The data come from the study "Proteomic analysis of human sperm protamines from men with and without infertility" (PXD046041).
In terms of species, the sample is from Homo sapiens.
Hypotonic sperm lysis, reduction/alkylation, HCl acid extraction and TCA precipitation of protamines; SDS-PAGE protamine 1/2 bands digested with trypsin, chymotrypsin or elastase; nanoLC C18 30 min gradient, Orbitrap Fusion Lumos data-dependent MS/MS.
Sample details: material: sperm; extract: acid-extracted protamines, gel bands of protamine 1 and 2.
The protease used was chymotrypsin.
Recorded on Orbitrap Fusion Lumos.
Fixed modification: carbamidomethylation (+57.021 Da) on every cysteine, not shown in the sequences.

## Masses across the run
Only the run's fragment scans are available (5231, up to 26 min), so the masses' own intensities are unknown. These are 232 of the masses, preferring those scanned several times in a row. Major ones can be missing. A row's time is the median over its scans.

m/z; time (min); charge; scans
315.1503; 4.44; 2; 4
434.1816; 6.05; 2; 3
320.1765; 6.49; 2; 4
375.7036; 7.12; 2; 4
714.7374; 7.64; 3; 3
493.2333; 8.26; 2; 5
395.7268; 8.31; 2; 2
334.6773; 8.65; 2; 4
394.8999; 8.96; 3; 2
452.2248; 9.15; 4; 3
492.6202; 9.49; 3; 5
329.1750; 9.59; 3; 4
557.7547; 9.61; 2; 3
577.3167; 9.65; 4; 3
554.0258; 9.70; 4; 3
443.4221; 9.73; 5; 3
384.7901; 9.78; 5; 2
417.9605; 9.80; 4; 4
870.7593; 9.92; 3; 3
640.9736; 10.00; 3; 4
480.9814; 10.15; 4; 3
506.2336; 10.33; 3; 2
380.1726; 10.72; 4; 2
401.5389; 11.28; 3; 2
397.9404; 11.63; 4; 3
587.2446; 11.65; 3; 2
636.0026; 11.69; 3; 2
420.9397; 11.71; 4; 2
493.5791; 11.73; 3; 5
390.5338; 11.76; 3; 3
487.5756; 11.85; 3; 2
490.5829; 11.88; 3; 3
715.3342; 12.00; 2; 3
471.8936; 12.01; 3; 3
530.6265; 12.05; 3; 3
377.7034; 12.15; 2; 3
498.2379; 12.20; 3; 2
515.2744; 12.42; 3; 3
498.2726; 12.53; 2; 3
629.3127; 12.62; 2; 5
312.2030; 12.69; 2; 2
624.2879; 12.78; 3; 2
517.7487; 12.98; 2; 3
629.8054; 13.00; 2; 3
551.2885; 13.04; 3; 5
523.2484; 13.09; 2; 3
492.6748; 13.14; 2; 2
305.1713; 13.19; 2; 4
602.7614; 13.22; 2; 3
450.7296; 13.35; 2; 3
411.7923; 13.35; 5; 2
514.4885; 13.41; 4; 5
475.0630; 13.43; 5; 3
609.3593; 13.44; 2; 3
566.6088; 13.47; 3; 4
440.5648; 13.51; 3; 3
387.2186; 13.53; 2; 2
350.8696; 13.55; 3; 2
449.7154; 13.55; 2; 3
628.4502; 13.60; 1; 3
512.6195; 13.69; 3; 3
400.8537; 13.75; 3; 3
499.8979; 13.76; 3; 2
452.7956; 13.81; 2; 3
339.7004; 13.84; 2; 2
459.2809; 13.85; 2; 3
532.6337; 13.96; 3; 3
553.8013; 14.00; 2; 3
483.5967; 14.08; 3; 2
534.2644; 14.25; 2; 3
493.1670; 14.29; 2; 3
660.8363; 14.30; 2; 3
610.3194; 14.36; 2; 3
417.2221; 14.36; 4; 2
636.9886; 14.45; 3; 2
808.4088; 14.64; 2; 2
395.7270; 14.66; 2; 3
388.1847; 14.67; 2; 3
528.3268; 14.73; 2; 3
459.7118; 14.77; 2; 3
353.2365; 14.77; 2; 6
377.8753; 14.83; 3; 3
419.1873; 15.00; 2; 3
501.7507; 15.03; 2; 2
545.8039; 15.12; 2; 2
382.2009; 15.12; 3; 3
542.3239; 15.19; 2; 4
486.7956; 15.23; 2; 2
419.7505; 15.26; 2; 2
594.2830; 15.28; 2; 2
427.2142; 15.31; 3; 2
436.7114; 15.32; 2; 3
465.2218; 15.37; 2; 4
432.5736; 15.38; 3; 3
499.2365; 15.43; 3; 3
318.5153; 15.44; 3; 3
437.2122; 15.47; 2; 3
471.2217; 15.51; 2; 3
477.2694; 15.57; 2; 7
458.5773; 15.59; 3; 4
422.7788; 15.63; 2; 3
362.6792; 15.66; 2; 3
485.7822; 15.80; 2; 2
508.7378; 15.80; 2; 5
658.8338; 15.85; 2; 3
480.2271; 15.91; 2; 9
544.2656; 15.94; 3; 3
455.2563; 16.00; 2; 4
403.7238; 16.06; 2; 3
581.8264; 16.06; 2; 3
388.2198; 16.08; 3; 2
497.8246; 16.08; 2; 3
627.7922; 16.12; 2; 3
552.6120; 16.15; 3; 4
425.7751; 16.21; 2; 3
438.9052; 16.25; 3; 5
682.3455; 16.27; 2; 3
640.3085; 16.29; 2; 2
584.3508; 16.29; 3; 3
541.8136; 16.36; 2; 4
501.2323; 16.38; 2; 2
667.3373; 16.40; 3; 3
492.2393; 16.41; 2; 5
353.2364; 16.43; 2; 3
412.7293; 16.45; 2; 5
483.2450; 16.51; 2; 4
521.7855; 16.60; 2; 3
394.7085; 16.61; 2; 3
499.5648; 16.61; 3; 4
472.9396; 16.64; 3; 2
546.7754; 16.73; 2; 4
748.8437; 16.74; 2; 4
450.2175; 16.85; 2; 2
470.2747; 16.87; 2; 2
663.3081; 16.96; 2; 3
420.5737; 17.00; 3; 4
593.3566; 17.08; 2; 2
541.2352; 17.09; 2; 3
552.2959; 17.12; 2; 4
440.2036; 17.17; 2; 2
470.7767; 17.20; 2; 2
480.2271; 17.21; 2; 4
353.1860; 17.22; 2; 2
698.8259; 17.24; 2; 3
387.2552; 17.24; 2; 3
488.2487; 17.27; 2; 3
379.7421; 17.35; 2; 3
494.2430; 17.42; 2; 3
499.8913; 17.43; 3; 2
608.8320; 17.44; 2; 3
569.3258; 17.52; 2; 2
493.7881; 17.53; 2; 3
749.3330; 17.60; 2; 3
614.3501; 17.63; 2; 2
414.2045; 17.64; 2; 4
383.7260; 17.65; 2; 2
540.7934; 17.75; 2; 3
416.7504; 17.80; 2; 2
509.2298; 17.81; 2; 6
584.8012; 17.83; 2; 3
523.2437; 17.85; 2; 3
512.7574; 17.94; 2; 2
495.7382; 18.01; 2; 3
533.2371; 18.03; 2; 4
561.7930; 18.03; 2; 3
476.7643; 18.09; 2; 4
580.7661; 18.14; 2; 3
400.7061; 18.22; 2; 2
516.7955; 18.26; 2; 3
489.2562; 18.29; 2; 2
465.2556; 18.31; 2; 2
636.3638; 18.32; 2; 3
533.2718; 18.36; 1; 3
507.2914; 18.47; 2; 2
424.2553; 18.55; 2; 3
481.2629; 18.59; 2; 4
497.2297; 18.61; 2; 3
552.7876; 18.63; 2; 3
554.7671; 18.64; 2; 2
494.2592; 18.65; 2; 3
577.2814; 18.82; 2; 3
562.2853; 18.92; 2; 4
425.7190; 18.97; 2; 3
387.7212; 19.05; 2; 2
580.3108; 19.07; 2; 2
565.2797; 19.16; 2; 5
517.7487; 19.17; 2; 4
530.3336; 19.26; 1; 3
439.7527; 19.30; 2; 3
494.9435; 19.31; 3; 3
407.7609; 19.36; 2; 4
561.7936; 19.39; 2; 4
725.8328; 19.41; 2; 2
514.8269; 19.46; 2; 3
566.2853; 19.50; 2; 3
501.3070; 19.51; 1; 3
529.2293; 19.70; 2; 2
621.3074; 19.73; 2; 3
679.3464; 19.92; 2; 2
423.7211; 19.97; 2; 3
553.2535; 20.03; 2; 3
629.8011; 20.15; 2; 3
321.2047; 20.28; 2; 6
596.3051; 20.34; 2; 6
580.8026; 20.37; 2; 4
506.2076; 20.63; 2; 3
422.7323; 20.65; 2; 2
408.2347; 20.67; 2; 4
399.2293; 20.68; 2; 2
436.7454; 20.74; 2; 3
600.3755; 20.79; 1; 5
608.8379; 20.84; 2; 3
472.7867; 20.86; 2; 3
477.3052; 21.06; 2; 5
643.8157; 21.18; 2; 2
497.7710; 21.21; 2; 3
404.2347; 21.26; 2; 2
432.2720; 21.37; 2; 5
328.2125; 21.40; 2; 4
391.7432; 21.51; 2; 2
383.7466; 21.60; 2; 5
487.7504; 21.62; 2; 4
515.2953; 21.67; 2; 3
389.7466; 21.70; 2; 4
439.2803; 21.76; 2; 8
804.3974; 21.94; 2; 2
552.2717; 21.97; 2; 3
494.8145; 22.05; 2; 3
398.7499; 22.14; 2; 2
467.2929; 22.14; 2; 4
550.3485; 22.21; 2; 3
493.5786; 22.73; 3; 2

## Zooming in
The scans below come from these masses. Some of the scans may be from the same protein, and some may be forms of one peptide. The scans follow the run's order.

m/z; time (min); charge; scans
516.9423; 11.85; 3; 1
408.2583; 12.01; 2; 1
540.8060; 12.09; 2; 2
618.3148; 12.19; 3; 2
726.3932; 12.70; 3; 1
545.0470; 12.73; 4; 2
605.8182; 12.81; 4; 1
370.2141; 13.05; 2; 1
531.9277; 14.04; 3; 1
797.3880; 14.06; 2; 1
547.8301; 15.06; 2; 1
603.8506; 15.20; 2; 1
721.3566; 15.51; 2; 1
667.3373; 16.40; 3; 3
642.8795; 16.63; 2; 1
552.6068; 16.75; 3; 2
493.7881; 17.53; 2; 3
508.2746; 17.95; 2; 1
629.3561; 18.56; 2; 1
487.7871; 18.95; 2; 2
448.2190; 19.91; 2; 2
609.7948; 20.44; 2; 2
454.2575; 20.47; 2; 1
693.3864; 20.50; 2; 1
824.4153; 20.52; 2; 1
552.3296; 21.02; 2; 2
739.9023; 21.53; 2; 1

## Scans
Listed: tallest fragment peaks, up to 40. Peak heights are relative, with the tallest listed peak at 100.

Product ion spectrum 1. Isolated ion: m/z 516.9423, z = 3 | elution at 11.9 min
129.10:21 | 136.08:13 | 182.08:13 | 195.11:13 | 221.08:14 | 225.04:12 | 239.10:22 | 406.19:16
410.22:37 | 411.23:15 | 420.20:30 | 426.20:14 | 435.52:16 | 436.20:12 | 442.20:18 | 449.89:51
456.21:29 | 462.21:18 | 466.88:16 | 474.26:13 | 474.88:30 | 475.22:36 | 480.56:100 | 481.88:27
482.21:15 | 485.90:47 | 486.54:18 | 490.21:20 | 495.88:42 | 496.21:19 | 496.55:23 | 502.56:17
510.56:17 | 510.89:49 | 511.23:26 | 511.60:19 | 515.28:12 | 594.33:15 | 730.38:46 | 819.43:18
Assigned peaks: y1 = 182.08; y5 = 594.33; y7 = 819.43; y7^2 = 410.22; b6 = 730.38; Y immonium = 136.08
Likeliest peptide: RQKTSEPQGKVQY - 80%; or something else - 20%
Protein: Protein FAM209A (FAM209A, Q5JX71), if the peptide is right

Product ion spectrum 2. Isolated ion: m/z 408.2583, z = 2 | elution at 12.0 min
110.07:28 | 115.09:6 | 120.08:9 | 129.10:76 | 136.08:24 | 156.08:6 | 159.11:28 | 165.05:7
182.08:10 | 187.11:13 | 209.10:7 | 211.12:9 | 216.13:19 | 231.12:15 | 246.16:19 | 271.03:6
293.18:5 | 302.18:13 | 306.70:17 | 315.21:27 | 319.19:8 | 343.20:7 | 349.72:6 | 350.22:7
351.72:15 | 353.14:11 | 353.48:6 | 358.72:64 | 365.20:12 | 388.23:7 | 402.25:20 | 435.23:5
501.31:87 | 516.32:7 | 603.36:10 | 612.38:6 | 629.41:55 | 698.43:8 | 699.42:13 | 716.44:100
Assigned peaks: y3 = 402.25; y4 = 501.31; y5 = 629.41; y6 = 716.44; y6^2 = 358.72; b2 = 187.11; y5-17 = 612.38; y5-17^2 = 306.70; y6-18 = 698.43; y6-17 = 699.42; y6-18^2 = 349.72; a2 = 159.11; internal SK = 216.13
Likeliest peptide: VSKVRNL - 99%
Protein: Protein FAM209A (FAM209A, Q5JX71)

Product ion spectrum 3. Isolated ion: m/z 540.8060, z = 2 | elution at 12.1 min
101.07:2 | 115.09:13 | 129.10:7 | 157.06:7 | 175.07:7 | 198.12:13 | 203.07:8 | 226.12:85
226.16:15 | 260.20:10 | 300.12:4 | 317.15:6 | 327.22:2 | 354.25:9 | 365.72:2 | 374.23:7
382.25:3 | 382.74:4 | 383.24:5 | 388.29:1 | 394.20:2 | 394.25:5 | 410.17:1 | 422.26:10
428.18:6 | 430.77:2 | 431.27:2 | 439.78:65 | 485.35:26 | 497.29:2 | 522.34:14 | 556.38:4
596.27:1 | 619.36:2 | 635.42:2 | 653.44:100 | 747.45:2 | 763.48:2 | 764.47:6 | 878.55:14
Assigned peaks: y2 = 260.20; y3 = 388.29; y4 = 485.35; y5 = 556.38; y6 = 653.44; y6^2 = 327.22; y8 = 878.55; y8^2 = 439.78; y9^2 = 497.29; b2 = 203.07; b3 = 300.12; b4 = 428.18; b6 = 596.27; y7-17 = 764.47; y7-17^2 = 382.74; y8-17^2 = 431.27; b4-18 = 410.17; a2 = 175.07; internal PQ-28 = 198.12; internal PQ = 226.12; internal PK = 226.16; internal PKK = 354.25; internal PAPK = 394.25; internal PAPKK = 522.34; internal PQPAPK = 619.36; Q immonium = 101.07
Likeliest peptide: SDPQPAPKKL - 99%
Protein: Sperm protein associated with the nucleus on the X chromosome C (SPANXC, Q9NY87) (or a close relative)

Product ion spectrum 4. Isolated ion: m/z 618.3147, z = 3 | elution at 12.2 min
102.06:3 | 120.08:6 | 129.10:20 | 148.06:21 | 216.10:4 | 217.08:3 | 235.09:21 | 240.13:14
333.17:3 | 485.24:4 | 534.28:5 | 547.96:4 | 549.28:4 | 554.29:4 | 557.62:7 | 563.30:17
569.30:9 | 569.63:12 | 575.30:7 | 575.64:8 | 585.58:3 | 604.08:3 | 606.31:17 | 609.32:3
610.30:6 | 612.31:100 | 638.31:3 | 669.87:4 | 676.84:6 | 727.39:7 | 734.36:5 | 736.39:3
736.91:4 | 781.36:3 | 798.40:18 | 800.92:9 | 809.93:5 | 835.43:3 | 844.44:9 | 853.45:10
Assigned peaks: y1 = 148.06; y2 = 235.09; y11^2 = 676.84; y12^2 = 734.36; y13^2 = 798.40; y14^3 = 575.30; b12^2 = 736.39; b13^2 = 809.93; b14^2 = 853.45; y2-18 = 217.08; b2-18 = 240.13; b8-18^2 = 485.24; b9-18^2 = 549.28; b11-18^2 = 669.87; b12-18^2 = 727.39; b13-18^2 = 800.92; b14-18^2 = 844.44; a1 = 102.06; p-18^3 = 612.31; F immonium = 120.08; y14^3 M+1 = 575.64
Likeliest peptide: EKKDKNEDKKIDFSE - 90%
Protein: Protein S100-A7 (S100A7, P31151) (or a close relative)

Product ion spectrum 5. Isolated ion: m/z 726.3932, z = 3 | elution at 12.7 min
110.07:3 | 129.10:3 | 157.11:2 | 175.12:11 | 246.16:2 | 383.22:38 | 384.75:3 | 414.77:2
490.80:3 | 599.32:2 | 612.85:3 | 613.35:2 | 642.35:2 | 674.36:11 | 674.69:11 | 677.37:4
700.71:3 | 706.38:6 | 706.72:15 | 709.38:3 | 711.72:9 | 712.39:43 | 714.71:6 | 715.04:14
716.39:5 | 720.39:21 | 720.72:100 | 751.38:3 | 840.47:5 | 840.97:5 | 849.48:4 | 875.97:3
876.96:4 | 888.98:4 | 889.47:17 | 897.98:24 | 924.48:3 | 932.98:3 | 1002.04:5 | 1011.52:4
Assigned peaks: y1 = 175.12; y2 = 246.16; y3 = 383.22; y15^2 = 875.97; y16^2 = 932.98; y17^3 = 674.36; b2^2 = 157.11; b10^2 = 612.85; b11^2 = 677.37; b14^2 = 840.47; b15^2 = 897.98; b17^2 = 1002.04; y16-17^2 = 924.48; b8-18^2 = 490.80; b15-18^2 = 888.98; b15-17^2 = 889.47; p-18^3 = 720.39; p-17^3 = 720.72; H immonium = 110.07; b14^2 M+1 = 840.97
Likeliest peptide: RRNVKRTSPEELVNDHAR - 90%
Protein: Sperm protein associated with the nucleus on the X chromosome C (SPANXC, Q9NY87)

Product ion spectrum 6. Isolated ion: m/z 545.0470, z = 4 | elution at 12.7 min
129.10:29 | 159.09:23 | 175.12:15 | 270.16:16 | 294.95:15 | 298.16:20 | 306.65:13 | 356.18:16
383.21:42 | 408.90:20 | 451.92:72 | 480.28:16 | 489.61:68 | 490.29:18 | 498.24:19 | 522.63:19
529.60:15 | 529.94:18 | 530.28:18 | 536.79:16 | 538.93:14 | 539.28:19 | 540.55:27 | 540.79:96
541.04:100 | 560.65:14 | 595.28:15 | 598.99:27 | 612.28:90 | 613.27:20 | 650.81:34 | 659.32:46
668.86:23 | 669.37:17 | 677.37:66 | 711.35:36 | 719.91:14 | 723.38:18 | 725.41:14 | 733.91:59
The same neutral mass as scan 5, in a different charge state and at about the same time. The peaks in common include scan 5's b11^2, y1 and y3.
Assigned peaks: y1 = 175.12; y3 = 383.21; y4 = 498.24; y5 = 612.28; y5^2 = 306.65; y6 = 711.35; y6^2 = 356.18; b10^3 = 408.90; b11^2 = 677.37; b11^3 = 451.92; b12^2 = 733.91; b12^3 = 489.61; b13^3 = 522.63; b14^3 = 560.65; b15^3 = 598.99; b11-17^2 = 668.86; b12-17^2 = 725.41; p-18^4 = 540.55; p-17^4 = 540.79; p-17^4 M+1 = 541.04
Likeliest peptide: RRNVKRTSPEELVNDHAR - 90%
Protein: Sperm protein associated with the nucleus on the X chromosome C (SPANXC, Q9NY87)

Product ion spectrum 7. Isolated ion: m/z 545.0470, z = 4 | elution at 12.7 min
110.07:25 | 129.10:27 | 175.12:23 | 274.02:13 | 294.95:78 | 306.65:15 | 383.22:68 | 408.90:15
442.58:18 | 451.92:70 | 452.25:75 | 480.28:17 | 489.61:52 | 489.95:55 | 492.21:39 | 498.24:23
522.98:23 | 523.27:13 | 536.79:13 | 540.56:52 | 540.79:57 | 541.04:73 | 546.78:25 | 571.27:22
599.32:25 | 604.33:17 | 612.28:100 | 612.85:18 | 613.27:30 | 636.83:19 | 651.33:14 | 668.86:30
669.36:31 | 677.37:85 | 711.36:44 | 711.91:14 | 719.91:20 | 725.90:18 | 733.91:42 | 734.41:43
Same precursor as scan 6 and at about the same time. Recurring here: scan 6's b12^2, b12^3, y1, y3, y4, y5, y5^2 and y6.
Assigned peaks: y1 = 175.12; y3 = 383.22; y4 = 498.24; y5 = 612.28; y5^2 = 306.65; y6 = 711.36; b10^2 = 612.85; b10^3 = 408.90; b11^2 = 677.37; b11^3 = 451.92; b12^2 = 733.91; b12^3 = 489.61; b10-17^2 = 604.33; b11-17^2 = 668.86; p-17^4 = 540.79; H immonium = 110.07; b11^3 M+1 = 452.25; b12^3 M+1 = 489.95; p-17^4 M+1 = 541.04; b11-17^2 M+1 = 669.36; b12^2 M+1 = 734.41
Likeliest peptide: RRNVKRTSPEELVNDHAR - 90%
Protein: Sperm protein associated with the nucleus on the X chromosome C (SPANXC, Q9NY87)

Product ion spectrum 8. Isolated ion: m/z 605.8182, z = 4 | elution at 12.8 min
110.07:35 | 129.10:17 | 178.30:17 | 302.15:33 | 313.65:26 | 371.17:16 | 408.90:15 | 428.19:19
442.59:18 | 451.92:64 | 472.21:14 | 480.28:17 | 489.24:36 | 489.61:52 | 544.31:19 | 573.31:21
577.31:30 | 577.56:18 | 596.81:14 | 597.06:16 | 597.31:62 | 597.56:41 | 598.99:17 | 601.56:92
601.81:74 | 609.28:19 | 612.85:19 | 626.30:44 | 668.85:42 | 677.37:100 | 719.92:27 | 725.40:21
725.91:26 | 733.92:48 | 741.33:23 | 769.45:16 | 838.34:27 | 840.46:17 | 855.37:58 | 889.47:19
Compared with scan 6, the neutral mass is about 243.08 Da heavier. The peaks in common include scan 6's b10^3, b11^2, b11^3, b12^2, b12^3 and b15^3. Shifted by that mass, divided by the ion's charge: scan 6's y3 to 626.30 (y5 here), y4 to 741.33 (y6 here), y5 to 855.37 (y7 here), y5^2 to 428.19 (y7^2 here).
Assigned peaks: y4 = 489.24; y5 = 626.30; y5^2 = 313.65; y6 = 741.33; y6^2 = 371.17; y7 = 855.37; y7^2 = 428.19; b10^2 = 612.85; b10^3 = 408.90; b11^2 = 677.37; b11^3 = 451.92; b12^2 = 733.92; b12^3 = 489.61; b15^3 = 598.99; y4-17 = 472.21; y5-17 = 609.28; b11-17^2 = 668.85; b12-17^2 = 725.40; b15-17^2 = 889.47; p-17^4 = 601.56; H immonium = 110.07; p-17^4 M+1 = 601.81; b12-17^2 M+1 = 725.91
Likeliest peptide: RRNVKRTSPEELVNDHAREN - 90%
Protein: Sperm protein associated with the nucleus on the X chromosome C (SPANXC, Q9NY87)

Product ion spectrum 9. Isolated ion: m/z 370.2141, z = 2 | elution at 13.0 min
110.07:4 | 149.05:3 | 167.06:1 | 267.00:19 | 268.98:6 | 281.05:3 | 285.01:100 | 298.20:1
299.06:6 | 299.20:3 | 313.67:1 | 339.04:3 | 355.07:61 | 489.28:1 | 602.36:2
Assigned peaks: y6 = 602.36; H immonium = 110.07
Likeliest peptide: HGLSGRL - 30%; or something else - 70%
Protein: Protein MENT (MENT, Q9BUN1), if the peptide is right

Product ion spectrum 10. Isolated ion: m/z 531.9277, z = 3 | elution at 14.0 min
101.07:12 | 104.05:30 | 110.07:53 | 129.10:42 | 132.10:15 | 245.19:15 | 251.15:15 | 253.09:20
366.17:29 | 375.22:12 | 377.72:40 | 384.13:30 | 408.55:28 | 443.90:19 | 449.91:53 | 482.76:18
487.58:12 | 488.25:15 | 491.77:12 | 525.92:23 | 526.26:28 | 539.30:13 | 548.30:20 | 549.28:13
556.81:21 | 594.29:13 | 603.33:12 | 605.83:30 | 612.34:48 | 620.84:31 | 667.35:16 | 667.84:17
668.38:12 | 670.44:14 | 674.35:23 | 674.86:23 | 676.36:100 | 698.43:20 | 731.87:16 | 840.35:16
Assigned peaks: y3 = 375.22; y6^2 = 377.72; y8^2 = 491.77; y9^2 = 549.28; y10^2 = 605.83; y11^2 = 674.35; y11^3 = 449.91; y12^2 = 731.87; y12^3 = 488.25; b3 = 384.13; b7 = 840.35; y8-18^2 = 482.76; p-18^3 = 525.92; p-17^3 = 526.26; M immonium = 104.05; H immonium = 110.07; y11^2 M+1 = 674.86
Likeliest peptide: MDHLDIDHNKKID - 99%
Protein: Filaggrin (FLG, P20930), a common contaminant

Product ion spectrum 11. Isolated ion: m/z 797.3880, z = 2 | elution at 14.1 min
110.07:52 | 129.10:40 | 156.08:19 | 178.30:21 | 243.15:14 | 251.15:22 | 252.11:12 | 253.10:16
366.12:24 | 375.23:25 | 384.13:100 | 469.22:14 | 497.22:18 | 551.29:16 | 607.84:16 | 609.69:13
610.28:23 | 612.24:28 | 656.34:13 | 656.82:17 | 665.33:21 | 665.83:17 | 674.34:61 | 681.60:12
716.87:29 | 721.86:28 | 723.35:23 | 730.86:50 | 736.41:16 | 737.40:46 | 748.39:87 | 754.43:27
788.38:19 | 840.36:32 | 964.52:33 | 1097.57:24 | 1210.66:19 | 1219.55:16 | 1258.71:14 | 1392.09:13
Same neutral mass as scan 10, in a different charge state and at about the same time. Recurring here: that scan's b3, b7 and y3.
Assigned peaks: y3 = 375.23; y6 = 754.43; y9 = 1097.57; y10 = 1210.66; b3 = 384.13; b4 = 497.22; b5 = 612.24; b7 = 840.36; b10 = 1219.55; b10^2 = 610.28; b11^2 = 674.34; b12^2 = 730.86; y6-18 = 736.41; y6-17 = 737.40; y8-18 = 964.52; y12-17^2 = 723.35; b3-18 = 366.12; b11-18^2 = 665.33; b11-17^2 = 665.83; b12-18^2 = 721.86; p-18^2 = 788.38; internal NK = 243.15; internal HL = 251.15; internal DH = 253.10; H immonium = 110.07
Likeliest peptide: MDHLDIDHNKKID - 99%
Protein: Filaggrin (FLG, P20930), a common contaminant

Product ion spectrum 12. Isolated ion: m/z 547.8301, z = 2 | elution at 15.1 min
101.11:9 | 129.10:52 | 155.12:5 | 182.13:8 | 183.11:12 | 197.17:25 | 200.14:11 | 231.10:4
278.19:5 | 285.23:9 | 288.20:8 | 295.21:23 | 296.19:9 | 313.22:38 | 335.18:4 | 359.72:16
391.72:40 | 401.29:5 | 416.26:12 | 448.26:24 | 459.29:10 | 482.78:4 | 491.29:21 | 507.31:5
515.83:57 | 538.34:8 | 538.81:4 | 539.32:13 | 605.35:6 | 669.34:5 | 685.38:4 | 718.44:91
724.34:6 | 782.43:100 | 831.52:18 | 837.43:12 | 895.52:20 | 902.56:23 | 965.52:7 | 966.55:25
Assigned peaks: y2 = 288.20; y3 = 401.29; y4 = 538.34; y5 = 685.38; y6 = 782.43; y6^2 = 391.72; y7 = 895.52; y7^2 = 448.26; y8 = 966.55; b2 = 200.14; b3 = 313.22; y6-64 = 718.44; y6-64^2 = 359.72; y7-64 = 831.52; y7-64^2 = 416.26; y8-64 = 902.56; b2-18 = 182.13; b2-17 = 183.11; b3-18 = 295.21; b3-17 = 296.19; a1 = 101.11; a3 = 285.23; p-64^2 = 515.83; p-17^2 = 539.32
Likeliest peptide: KALPM[Oxidation]HIRL - 99%
Protein: Beta-lactoglobulin (LGB, P02754, Bos taurus), a common contaminant

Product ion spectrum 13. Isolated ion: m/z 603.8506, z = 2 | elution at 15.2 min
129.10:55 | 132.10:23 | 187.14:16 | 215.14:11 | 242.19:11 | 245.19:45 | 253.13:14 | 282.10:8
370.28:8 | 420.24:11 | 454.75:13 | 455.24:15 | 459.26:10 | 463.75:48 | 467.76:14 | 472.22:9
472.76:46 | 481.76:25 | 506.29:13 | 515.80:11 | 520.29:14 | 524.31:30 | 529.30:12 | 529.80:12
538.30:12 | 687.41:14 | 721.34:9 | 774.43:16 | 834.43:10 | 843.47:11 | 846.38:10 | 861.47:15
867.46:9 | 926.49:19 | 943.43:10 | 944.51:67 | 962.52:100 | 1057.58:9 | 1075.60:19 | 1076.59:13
Assigned peaks: y1 = 132.10; y2 = 245.19; y5 = 520.29; b2 = 242.19; b3 = 370.28; b6 = 687.41; b7 = 774.43; b8 = 861.47; b9 = 962.52; b9^2 = 481.76; b10 = 1075.60; b10^2 = 538.30; b9-18 = 944.51; b9-18^2 = 472.76; b10-18 = 1057.58; b10-18^2 = 529.30; b10-17^2 = 529.80; internal TI-28 = 187.14; internal TI = 215.14
Likeliest peptide: KLKTSESSTIL - 99%
Protein: Sperm protein associated with the nucleus on the X chromosome C (SPANXC, Q9NY87) (or a close relative)

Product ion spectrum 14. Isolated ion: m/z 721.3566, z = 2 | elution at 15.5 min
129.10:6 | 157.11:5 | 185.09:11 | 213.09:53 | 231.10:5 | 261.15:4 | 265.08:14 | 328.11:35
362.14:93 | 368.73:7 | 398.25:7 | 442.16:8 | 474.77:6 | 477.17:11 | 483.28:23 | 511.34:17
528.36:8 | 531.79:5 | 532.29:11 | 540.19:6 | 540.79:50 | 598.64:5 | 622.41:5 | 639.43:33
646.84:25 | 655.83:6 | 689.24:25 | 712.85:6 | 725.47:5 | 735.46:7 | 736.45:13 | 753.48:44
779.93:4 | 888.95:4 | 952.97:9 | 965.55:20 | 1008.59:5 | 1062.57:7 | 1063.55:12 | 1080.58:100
Assigned peaks: y2 = 265.08; y3 = 362.14; y4 = 477.17; y6 = 689.24; b3 = 398.25; b4 = 511.34; b5 = 639.43; b6 = 753.48; b8 = 965.55; b8^2 = 483.28; b9 = 1080.58; b9^2 = 540.79; b11^2 = 646.84; b5-17 = 622.41; b6-18 = 735.46; b6-17 = 736.45; b6-17^2 = 368.73; b8-17^2 = 474.77; b9-18 = 1062.57; b9-17 = 1063.55; b9-18^2 = 531.79; b9-17^2 = 532.29; a6 = 725.47; p-17^2 = 712.85; internal PD-28 = 185.09; internal PD = 213.09; internal PDD = 328.11; internal NPDD = 442.16; internal PDDPD = 540.19
Likeliest peptide: RQILKNPDDPDM - 99%
Protein: Filaggrin (FLG, P20930), a common contaminant

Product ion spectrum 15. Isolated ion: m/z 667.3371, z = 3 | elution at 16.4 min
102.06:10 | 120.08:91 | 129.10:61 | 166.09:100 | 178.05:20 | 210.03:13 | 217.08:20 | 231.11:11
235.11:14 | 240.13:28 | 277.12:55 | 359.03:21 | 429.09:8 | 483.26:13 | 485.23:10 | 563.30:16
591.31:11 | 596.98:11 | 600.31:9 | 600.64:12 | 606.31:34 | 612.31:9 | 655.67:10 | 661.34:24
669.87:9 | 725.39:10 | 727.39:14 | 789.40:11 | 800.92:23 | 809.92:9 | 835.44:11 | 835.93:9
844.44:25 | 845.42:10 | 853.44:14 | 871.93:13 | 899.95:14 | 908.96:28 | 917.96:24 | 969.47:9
Against scan 4, the neutral mass is about 147.07 Da heavier. The peaks in common include that scan's b13^2 and b14^2. Moved by the same mass, divided by the ion's charge: scan 4's y13^2 to 871.93 (y14^2 here).
Assigned peaks: y1 = 166.09; y14^2 = 871.93; b13^2 = 809.92; b14^2 = 853.44; b15^2 = 917.96; y2-18 = 277.12; b2-18 = 240.13; b4-18 = 483.26; b6-18 = 725.39; b8-18 = 969.47; b8-18^2 = 485.23; b11-18^2 = 669.87; b12-18^2 = 727.39; b13-18^2 = 800.92; b14-18^2 = 844.44; b15-18^2 = 908.96; a1 = 102.06; p-18^3 = 661.34; internal SE = 217.08; internal FS = 235.11; F immonium = 120.08
Likeliest peptide: EKKDKNEDKKIDFSEF - 90%
Protein: Protein S100-A7 (S100A7, P31151) (or a close relative)

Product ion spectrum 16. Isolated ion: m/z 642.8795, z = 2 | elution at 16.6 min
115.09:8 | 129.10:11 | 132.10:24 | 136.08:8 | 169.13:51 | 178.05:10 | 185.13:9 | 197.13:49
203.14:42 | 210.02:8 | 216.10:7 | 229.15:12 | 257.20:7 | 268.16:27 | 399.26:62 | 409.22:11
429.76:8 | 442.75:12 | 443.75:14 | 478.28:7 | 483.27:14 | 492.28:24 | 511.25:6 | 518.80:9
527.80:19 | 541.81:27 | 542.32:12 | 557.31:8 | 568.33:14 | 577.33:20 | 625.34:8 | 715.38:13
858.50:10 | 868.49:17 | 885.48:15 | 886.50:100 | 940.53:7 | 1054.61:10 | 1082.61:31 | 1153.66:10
Assigned peaks: y1 = 132.10; y2 = 203.14; y4 = 399.26; b2 = 257.20; b9 = 886.50; b9^2 = 443.75; b10^2 = 492.28; b11 = 1082.61; b11^2 = 541.81; b12 = 1153.66; b12^2 = 577.33; y2-18 = 185.13; b9-18 = 868.49; b10-18^2 = 483.27; b12-18^2 = 568.33; a9 = 858.50; internal VP-28 = 169.13; internal VP = 197.13; internal PVA = 268.16
Likeliest peptide: KKTPSTGSVPVAL - 99%
Protein: Transmembrane protein 190 (TMEM190, Q8WZ59)

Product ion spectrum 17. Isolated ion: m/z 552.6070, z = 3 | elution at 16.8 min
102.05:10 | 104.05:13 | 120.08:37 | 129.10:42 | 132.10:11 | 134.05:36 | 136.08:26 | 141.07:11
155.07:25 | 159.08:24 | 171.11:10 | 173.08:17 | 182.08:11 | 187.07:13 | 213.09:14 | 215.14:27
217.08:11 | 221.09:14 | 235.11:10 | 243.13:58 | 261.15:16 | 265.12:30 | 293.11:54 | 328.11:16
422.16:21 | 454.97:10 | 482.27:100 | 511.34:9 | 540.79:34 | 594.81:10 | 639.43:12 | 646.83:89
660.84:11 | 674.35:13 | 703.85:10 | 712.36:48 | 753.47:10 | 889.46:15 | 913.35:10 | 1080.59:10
Against scan 14, this peptide measures about 214.10 Da heavier. Recurring here: scan 14's b4, b5, b6, b9, b9^2 and b11^2.
Assigned peaks: y1 = 134.05; b4 = 511.34; b5 = 639.43; b6 = 753.47; b9 = 1080.59; b9^2 = 540.79; b11^2 = 646.83; b12^2 = 712.36; b12-17^2 = 703.85; internal PDD = 328.11; M immonium = 104.05
Likeliest peptide: RQILKNPDDPDMVD - 99%
Protein: Filaggrin (FLG, P20930), a common contaminant

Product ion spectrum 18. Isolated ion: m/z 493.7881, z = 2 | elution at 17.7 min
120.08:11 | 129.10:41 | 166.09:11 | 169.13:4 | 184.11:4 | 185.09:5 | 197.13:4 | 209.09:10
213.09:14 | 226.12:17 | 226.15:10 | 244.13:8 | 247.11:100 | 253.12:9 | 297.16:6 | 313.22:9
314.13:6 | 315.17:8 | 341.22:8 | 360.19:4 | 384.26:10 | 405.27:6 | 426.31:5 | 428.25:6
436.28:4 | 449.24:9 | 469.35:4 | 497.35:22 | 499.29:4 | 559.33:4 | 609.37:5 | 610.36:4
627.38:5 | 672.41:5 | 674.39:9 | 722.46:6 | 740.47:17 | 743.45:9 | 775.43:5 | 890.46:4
Assigned peaks: y2 = 247.11; y3 = 360.19; y5 = 559.33; y6 = 672.41; y7 = 743.45; y8^2 = 436.28; b2 = 244.13; b3 = 315.17; b4 = 428.25; b6 = 627.38; b7 = 740.47; b2-18 = 226.12; b3-18 = 297.16; b6-18 = 609.37; b6-17 = 610.36; b7-18 = 722.46; internal KAL = 313.22; internal ALKA = 384.26; internal LKAL = 426.31
Likeliest peptide: DKALKALPM - 99%
Protein: Beta-lactoglobulin (LGB, P02754, Bos taurus), a common contaminant

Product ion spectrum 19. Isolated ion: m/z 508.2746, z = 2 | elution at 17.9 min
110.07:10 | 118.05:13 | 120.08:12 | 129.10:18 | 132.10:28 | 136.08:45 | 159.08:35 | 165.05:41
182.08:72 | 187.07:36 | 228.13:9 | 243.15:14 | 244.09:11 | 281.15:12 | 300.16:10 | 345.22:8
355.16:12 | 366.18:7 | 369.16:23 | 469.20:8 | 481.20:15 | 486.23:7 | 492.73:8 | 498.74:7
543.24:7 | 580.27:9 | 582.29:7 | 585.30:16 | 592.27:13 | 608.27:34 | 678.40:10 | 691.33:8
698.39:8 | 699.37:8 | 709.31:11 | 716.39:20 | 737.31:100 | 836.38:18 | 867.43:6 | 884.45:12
Assigned peaks: y1 = 132.10; y6 = 716.39; b2 = 187.07; b3 = 300.16; b5 = 543.24; b8 = 884.45; y6-18 = 698.39; y6-17 = 699.37; b8-17 = 867.43; a2 = 159.08; internal NENK = 486.23
Likeliest peptide: DALNENKVL - 98%
Protein: Beta-lactoglobulin (LGB, P02754, Bos taurus), a common contaminant

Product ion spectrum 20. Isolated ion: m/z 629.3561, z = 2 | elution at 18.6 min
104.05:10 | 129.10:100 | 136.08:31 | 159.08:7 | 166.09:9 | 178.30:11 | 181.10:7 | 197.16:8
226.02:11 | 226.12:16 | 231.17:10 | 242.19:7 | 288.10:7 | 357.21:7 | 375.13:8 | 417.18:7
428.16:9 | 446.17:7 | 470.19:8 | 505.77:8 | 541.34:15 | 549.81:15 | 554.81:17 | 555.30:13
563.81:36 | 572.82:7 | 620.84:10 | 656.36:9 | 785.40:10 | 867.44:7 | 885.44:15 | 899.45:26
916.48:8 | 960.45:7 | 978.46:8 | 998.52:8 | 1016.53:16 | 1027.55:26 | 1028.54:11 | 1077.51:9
Assigned peaks: y2 = 231.17; y9 = 1016.53; b2 = 242.19; b3 = 357.21; b5 = 541.34; b6 = 656.36; b7 = 785.40; b8 = 899.45; b9 = 1027.55; b10^2 = 563.81; y9-18 = 998.52; b9-17^2 = 505.77; b10-18^2 = 554.81; b10-17^2 = 555.30; p-17^2 = 620.84
Likeliest peptide: KIDALN[Deamidated]ENKVL - 98%
Protein: Beta-lactoglobulin (LGB, P02754, Bos taurus), a common contaminant

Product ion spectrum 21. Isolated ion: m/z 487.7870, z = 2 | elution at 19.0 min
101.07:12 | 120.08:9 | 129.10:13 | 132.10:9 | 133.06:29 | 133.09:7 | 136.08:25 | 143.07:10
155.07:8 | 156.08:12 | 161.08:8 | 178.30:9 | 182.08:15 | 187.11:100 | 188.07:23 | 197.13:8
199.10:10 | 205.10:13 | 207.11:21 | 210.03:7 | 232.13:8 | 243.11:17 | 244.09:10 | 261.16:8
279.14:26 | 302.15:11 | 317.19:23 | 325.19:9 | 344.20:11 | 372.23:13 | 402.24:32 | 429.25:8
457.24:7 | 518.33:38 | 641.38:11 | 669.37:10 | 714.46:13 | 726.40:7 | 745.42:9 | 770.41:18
Assigned peaks: y1 = 133.06; y4 = 457.24; b4 = 518.33; b6 = 714.46; y2-18 = 243.11; y2-17 = 244.09; Q immonium = 101.07; Y immonium = 136.08
Likeliest peptide: KLYLPVQN - 65%; or something else - 35%
Protein: Cilia- and flagella-associated protein 20 (CFAP20, Q9Y6A4), if the peptide is right

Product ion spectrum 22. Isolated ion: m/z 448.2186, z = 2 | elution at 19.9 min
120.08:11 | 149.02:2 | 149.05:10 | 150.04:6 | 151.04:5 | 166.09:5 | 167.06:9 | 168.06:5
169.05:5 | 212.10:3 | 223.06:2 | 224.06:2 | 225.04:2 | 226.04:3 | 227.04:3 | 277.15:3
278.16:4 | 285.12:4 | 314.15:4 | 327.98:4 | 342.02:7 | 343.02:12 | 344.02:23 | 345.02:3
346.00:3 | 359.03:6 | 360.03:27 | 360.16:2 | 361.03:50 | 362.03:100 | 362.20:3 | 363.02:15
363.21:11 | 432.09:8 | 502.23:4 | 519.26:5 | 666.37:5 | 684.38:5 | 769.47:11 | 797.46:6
Assigned peaks: y1 = 166.09; b4 = 519.26; y3-17 = 360.16; b4-17 = 502.23; F immonium = 120.08
Likeliest peptide: KENFPNF - 40%; or something else - 60%
Protein: Protein S100-A7 (S100A7, P31151) (or a close relative), if the peptide is right

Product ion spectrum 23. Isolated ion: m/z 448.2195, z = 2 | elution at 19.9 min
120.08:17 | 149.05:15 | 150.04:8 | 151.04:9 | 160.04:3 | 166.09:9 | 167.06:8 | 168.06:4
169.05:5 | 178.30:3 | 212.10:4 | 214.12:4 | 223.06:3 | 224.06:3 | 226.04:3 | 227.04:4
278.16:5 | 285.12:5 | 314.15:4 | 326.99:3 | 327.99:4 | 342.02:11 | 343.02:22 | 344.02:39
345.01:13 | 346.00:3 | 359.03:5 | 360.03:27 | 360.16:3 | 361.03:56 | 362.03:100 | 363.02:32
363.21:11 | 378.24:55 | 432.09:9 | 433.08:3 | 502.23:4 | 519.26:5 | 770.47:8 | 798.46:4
Assigned peaks: y1 = 166.09; b4 = 519.26; y3-17 = 360.16; b4-17 = 502.23; F immonium = 120.08
Likeliest peptide: KENFPNF - 35%; or something else - 65%
Protein: Protein S100-A7 (S100A7, P31151) (or a close relative), if the peptide is right

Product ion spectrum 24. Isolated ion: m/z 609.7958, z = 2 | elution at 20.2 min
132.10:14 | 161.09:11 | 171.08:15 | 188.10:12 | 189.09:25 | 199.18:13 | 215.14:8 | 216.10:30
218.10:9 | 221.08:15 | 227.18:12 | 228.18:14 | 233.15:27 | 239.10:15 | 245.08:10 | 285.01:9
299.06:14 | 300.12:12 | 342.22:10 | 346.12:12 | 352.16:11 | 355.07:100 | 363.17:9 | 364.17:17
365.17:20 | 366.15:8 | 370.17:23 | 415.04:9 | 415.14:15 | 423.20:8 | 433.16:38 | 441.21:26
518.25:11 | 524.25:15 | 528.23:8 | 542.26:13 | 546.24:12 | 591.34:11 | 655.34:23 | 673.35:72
Assigned peaks: y1 = 132.10; y2 = 233.15; y7 = 673.35; b2 = 189.09; b4 = 433.16; b5 = 546.24; y2-18 = 215.14; y7-18 = 655.34; b2-18 = 171.08; b3-18 = 300.12; b4-18 = 415.14; b5-18 = 528.23; a2 = 161.09; a5 = 518.25; internal TED = 346.12; internal PGSQ = 370.17; internal PGSQA = 441.21; internal PGSQAT = 542.26
Likeliest peptide: STEDLPGSQATL - 90%
Protein: Protein MENT (MENT, Q9BUN1)

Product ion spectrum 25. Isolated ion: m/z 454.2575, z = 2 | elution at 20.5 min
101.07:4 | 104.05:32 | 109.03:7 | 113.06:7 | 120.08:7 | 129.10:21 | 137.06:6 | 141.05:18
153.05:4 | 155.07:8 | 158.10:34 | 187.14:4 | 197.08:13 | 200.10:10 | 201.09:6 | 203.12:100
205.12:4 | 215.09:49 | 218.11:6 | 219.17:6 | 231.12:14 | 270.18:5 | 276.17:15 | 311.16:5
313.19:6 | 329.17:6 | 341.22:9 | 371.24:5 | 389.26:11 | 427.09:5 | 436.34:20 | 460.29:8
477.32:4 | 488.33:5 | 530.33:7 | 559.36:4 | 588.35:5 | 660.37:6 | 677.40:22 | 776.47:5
Assigned peaks: y2 = 218.11; y5 = 530.33; y6 = 677.40; y7 = 776.47; b2 = 231.12; y2-18 = 200.10; y2-17 = 201.09; y6-17 = 660.37; a2 = 203.12; internal LAQ = 313.19; internal FKL = 389.26; internal FKLA = 460.29; Q immonium = 101.07; M immonium = 104.05; F immonium = 120.08
Likeliest peptide: MVFKLAQA - 99%
Protein: Filaggrin (FLG, P20930), a common contaminant

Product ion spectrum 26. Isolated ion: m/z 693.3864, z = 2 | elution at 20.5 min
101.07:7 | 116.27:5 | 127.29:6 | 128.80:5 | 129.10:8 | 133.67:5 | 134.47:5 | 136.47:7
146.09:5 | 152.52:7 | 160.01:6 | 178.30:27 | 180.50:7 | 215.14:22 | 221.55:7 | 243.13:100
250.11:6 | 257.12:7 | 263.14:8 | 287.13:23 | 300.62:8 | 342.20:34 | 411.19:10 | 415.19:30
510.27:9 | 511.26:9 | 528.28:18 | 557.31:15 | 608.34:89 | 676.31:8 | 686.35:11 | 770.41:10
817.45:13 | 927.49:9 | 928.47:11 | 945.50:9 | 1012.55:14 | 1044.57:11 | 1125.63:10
Assigned peaks: y8 = 817.45; y9 = 945.50; y10 = 1044.57; b2 = 243.13; b3 = 342.20; b8 = 770.41; b10 = 1012.55; b11 = 1125.63; y9-18 = 927.49; y9-17 = 928.47; a2 = 215.14; Q immonium = 101.07
Likeliest peptide: LEVVQSGGKNIEL - 99%
Protein: Proteasome subunit alpha-type 8 (PSMA8, Q8TAA3) (or a close relative)

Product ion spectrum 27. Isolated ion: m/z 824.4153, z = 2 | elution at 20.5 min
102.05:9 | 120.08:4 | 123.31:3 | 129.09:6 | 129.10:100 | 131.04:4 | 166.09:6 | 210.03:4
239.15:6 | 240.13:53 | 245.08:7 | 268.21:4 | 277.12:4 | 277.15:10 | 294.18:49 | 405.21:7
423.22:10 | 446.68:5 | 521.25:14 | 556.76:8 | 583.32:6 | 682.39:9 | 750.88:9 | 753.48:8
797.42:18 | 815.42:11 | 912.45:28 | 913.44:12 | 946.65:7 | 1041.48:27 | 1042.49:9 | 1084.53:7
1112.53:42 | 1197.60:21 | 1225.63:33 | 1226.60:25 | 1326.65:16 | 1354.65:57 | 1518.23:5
Assigned peaks: y1 = 166.09; y2 = 294.18; y3 = 423.22; b5 = 583.32; b6 = 682.39; b7 = 797.42; b8 = 912.45; b9 = 1041.48; b9^2 = 521.25; b10 = 1112.53; b10^2 = 556.76; b11 = 1225.63; b12 = 1354.65; y2-17 = 277.15; y3-18 = 405.21; b2-17 = 239.15; a10 = 1084.53; a12 = 1326.65; p-18^2 = 815.42; internal DE = 245.08; E immonium = 102.05; F immonium = 120.08
Likeliest peptide: VRTPEVDDEALEKF - 99%
Protein: Beta-lactoglobulin (LGB, P02754, Bos taurus), a common contaminant

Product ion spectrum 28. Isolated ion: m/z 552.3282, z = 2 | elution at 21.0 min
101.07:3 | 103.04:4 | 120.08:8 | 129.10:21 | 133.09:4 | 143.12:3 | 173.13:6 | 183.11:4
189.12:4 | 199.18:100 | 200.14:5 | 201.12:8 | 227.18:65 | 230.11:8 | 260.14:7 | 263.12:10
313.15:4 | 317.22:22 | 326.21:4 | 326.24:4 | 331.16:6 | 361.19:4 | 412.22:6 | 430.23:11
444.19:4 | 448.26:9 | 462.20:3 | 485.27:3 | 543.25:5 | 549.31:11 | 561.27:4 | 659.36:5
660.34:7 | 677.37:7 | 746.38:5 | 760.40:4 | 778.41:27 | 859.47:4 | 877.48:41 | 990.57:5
Assigned peaks: y2 = 189.12; y3 = 317.22; y4 = 448.26; y5 = 549.31; y6 = 677.37; y7 = 778.41; y8 = 877.48; y9 = 990.57; b2 = 227.18; b3 = 326.24; y6-18 = 659.36; y6-17 = 660.34; y7-18 = 760.40; y8-18 = 859.47; a2 = 199.18; internal VT-28 = 173.13; internal VT-18 = 183.11; internal VT = 201.12; internal TQ = 230.11; internal MK = 260.14; internal TQT-18 = 313.15; internal TQT = 331.16; internal TMK = 361.19; internal VTQT = 430.23; internal TQTM = 462.20; Q immonium = 101.07
Likeliest peptide: LIVTQTMKGL - 99%
Protein: Beta-lactoglobulin (LGB, P02754, Bos taurus), a common contaminant

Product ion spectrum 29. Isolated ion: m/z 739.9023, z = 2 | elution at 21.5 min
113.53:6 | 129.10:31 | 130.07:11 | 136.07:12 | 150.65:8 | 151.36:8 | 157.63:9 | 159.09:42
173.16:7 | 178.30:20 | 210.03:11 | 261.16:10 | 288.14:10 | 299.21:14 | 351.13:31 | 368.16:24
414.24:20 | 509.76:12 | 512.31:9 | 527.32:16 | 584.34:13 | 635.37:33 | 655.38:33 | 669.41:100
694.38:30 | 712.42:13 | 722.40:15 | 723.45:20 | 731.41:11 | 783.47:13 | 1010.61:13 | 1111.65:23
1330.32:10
Assigned peaks: y2 = 368.16; b3 = 299.21; b4 = 414.24; b5 = 527.32; b6 = 655.38; b7 = 783.47; b10 = 1010.61; b11 = 1111.65; Y immonium = 136.07; W immonium = 159.09
Likeliest peptide: KGLDIQKVAGTWY - 99%
Protein: Beta-lactoglobulin (LGB, P02754, Bos taurus), a common contaminant

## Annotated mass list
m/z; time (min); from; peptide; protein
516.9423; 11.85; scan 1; RQKTSEPQGKVQY (uncertain); FAM209A, if the peptide is right
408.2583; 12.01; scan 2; VSKVRNL; FAM209A
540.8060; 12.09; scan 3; SDPQPAPKKL; SPANXC (or a close relative)
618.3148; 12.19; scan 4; EKKDKNEDKKIDFSE; S100A7 (or a close relative)
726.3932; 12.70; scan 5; RRNVKRTSPEELVNDHAR; SPANXC
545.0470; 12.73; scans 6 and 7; RRNVKRTSPEELVNDHAR; SPANXC
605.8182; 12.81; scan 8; RRNVKRTSPEELVNDHAREN; SPANXC
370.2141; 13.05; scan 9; HGLSGRL (only a guess); MENT, if the peptide is right
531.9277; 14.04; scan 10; MDHLDIDHNKKID; FLG, a contaminant
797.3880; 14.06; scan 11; MDHLDIDHNKKID; FLG, a contaminant
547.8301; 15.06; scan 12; KALPM[Oxidation]HIRL; LGB of Bos taurus, a contaminant
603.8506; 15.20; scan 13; KLKTSESSTIL; SPANXC (or a close relative)
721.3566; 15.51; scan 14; RQILKNPDDPDM; FLG, a contaminant
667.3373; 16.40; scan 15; EKKDKNEDKKIDFSEF; S100A7 (or a close relative)
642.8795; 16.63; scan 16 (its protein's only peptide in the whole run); KKTPSTGSVPVAL; TMEM190 (rests on one peptide)
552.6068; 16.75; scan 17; RQILKNPDDPDMVD; FLG, a contaminant
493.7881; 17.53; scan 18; DKALKALPM; LGB of Bos taurus, a contaminant
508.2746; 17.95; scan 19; DALNENKVL; LGB of Bos taurus, a contaminant
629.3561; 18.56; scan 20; KIDALN[Deamidated]ENKVL; LGB of Bos taurus, a contaminant
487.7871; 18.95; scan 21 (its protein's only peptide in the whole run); KLYLPVQN (uncertain); CFAP20, if the peptide is right (rests on one peptide)
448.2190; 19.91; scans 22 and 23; KENFPNF (only a guess); S100A7 (or a close relative), if the peptide is right
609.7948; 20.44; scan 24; STEDLPGSQATL; MENT
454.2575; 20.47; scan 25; MVFKLAQA; FLG, a contaminant
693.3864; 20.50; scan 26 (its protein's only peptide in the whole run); LEVVQSGGKNIEL; PSMA8 (or a close relative) (rests on one peptide)
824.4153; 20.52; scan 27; VRTPEVDDEALEKF; LGB of Bos taurus, a contaminant
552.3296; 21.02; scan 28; LIVTQTMKGL; LGB of Bos taurus, a contaminant
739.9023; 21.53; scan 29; KGLDIQKVAGTWY; LGB of Bos taurus, a contaminant

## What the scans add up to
- Scans 3, 5, 6, 7, 8 and 13: 4 peptides of Sperm protein associated with the nucleus on the X chromosome C (SPANXC, Q9NY87). These scans cover residues 33-51 and 56-75 of its 97 residues. 2 of the peptides could also come from a close relative.
- Scans 4 and 15: 2 peptides of Protein S100-A7 (S100A7, P31151). These scans cover residues 60-75 of its 101 residues. Each could also come from a close relative. Scans 22 and 23 may belong here too.
- Scans 10, 11, 14, 17 and 25: 4 peptides of Filaggrin (FLG, P20930), a common contaminant. These scans cover residues 42-55, 58-70 and 77-84 of its 4061 residues.
- Scans 12, 18, 19, 20, 27, 28 and 29: 7 peptides of Beta-lactoglobulin (LGB, P02754, Bos taurus), a common contaminant. These scans cover residues 17-36, 99-109 and 139-165 of its 178 residues.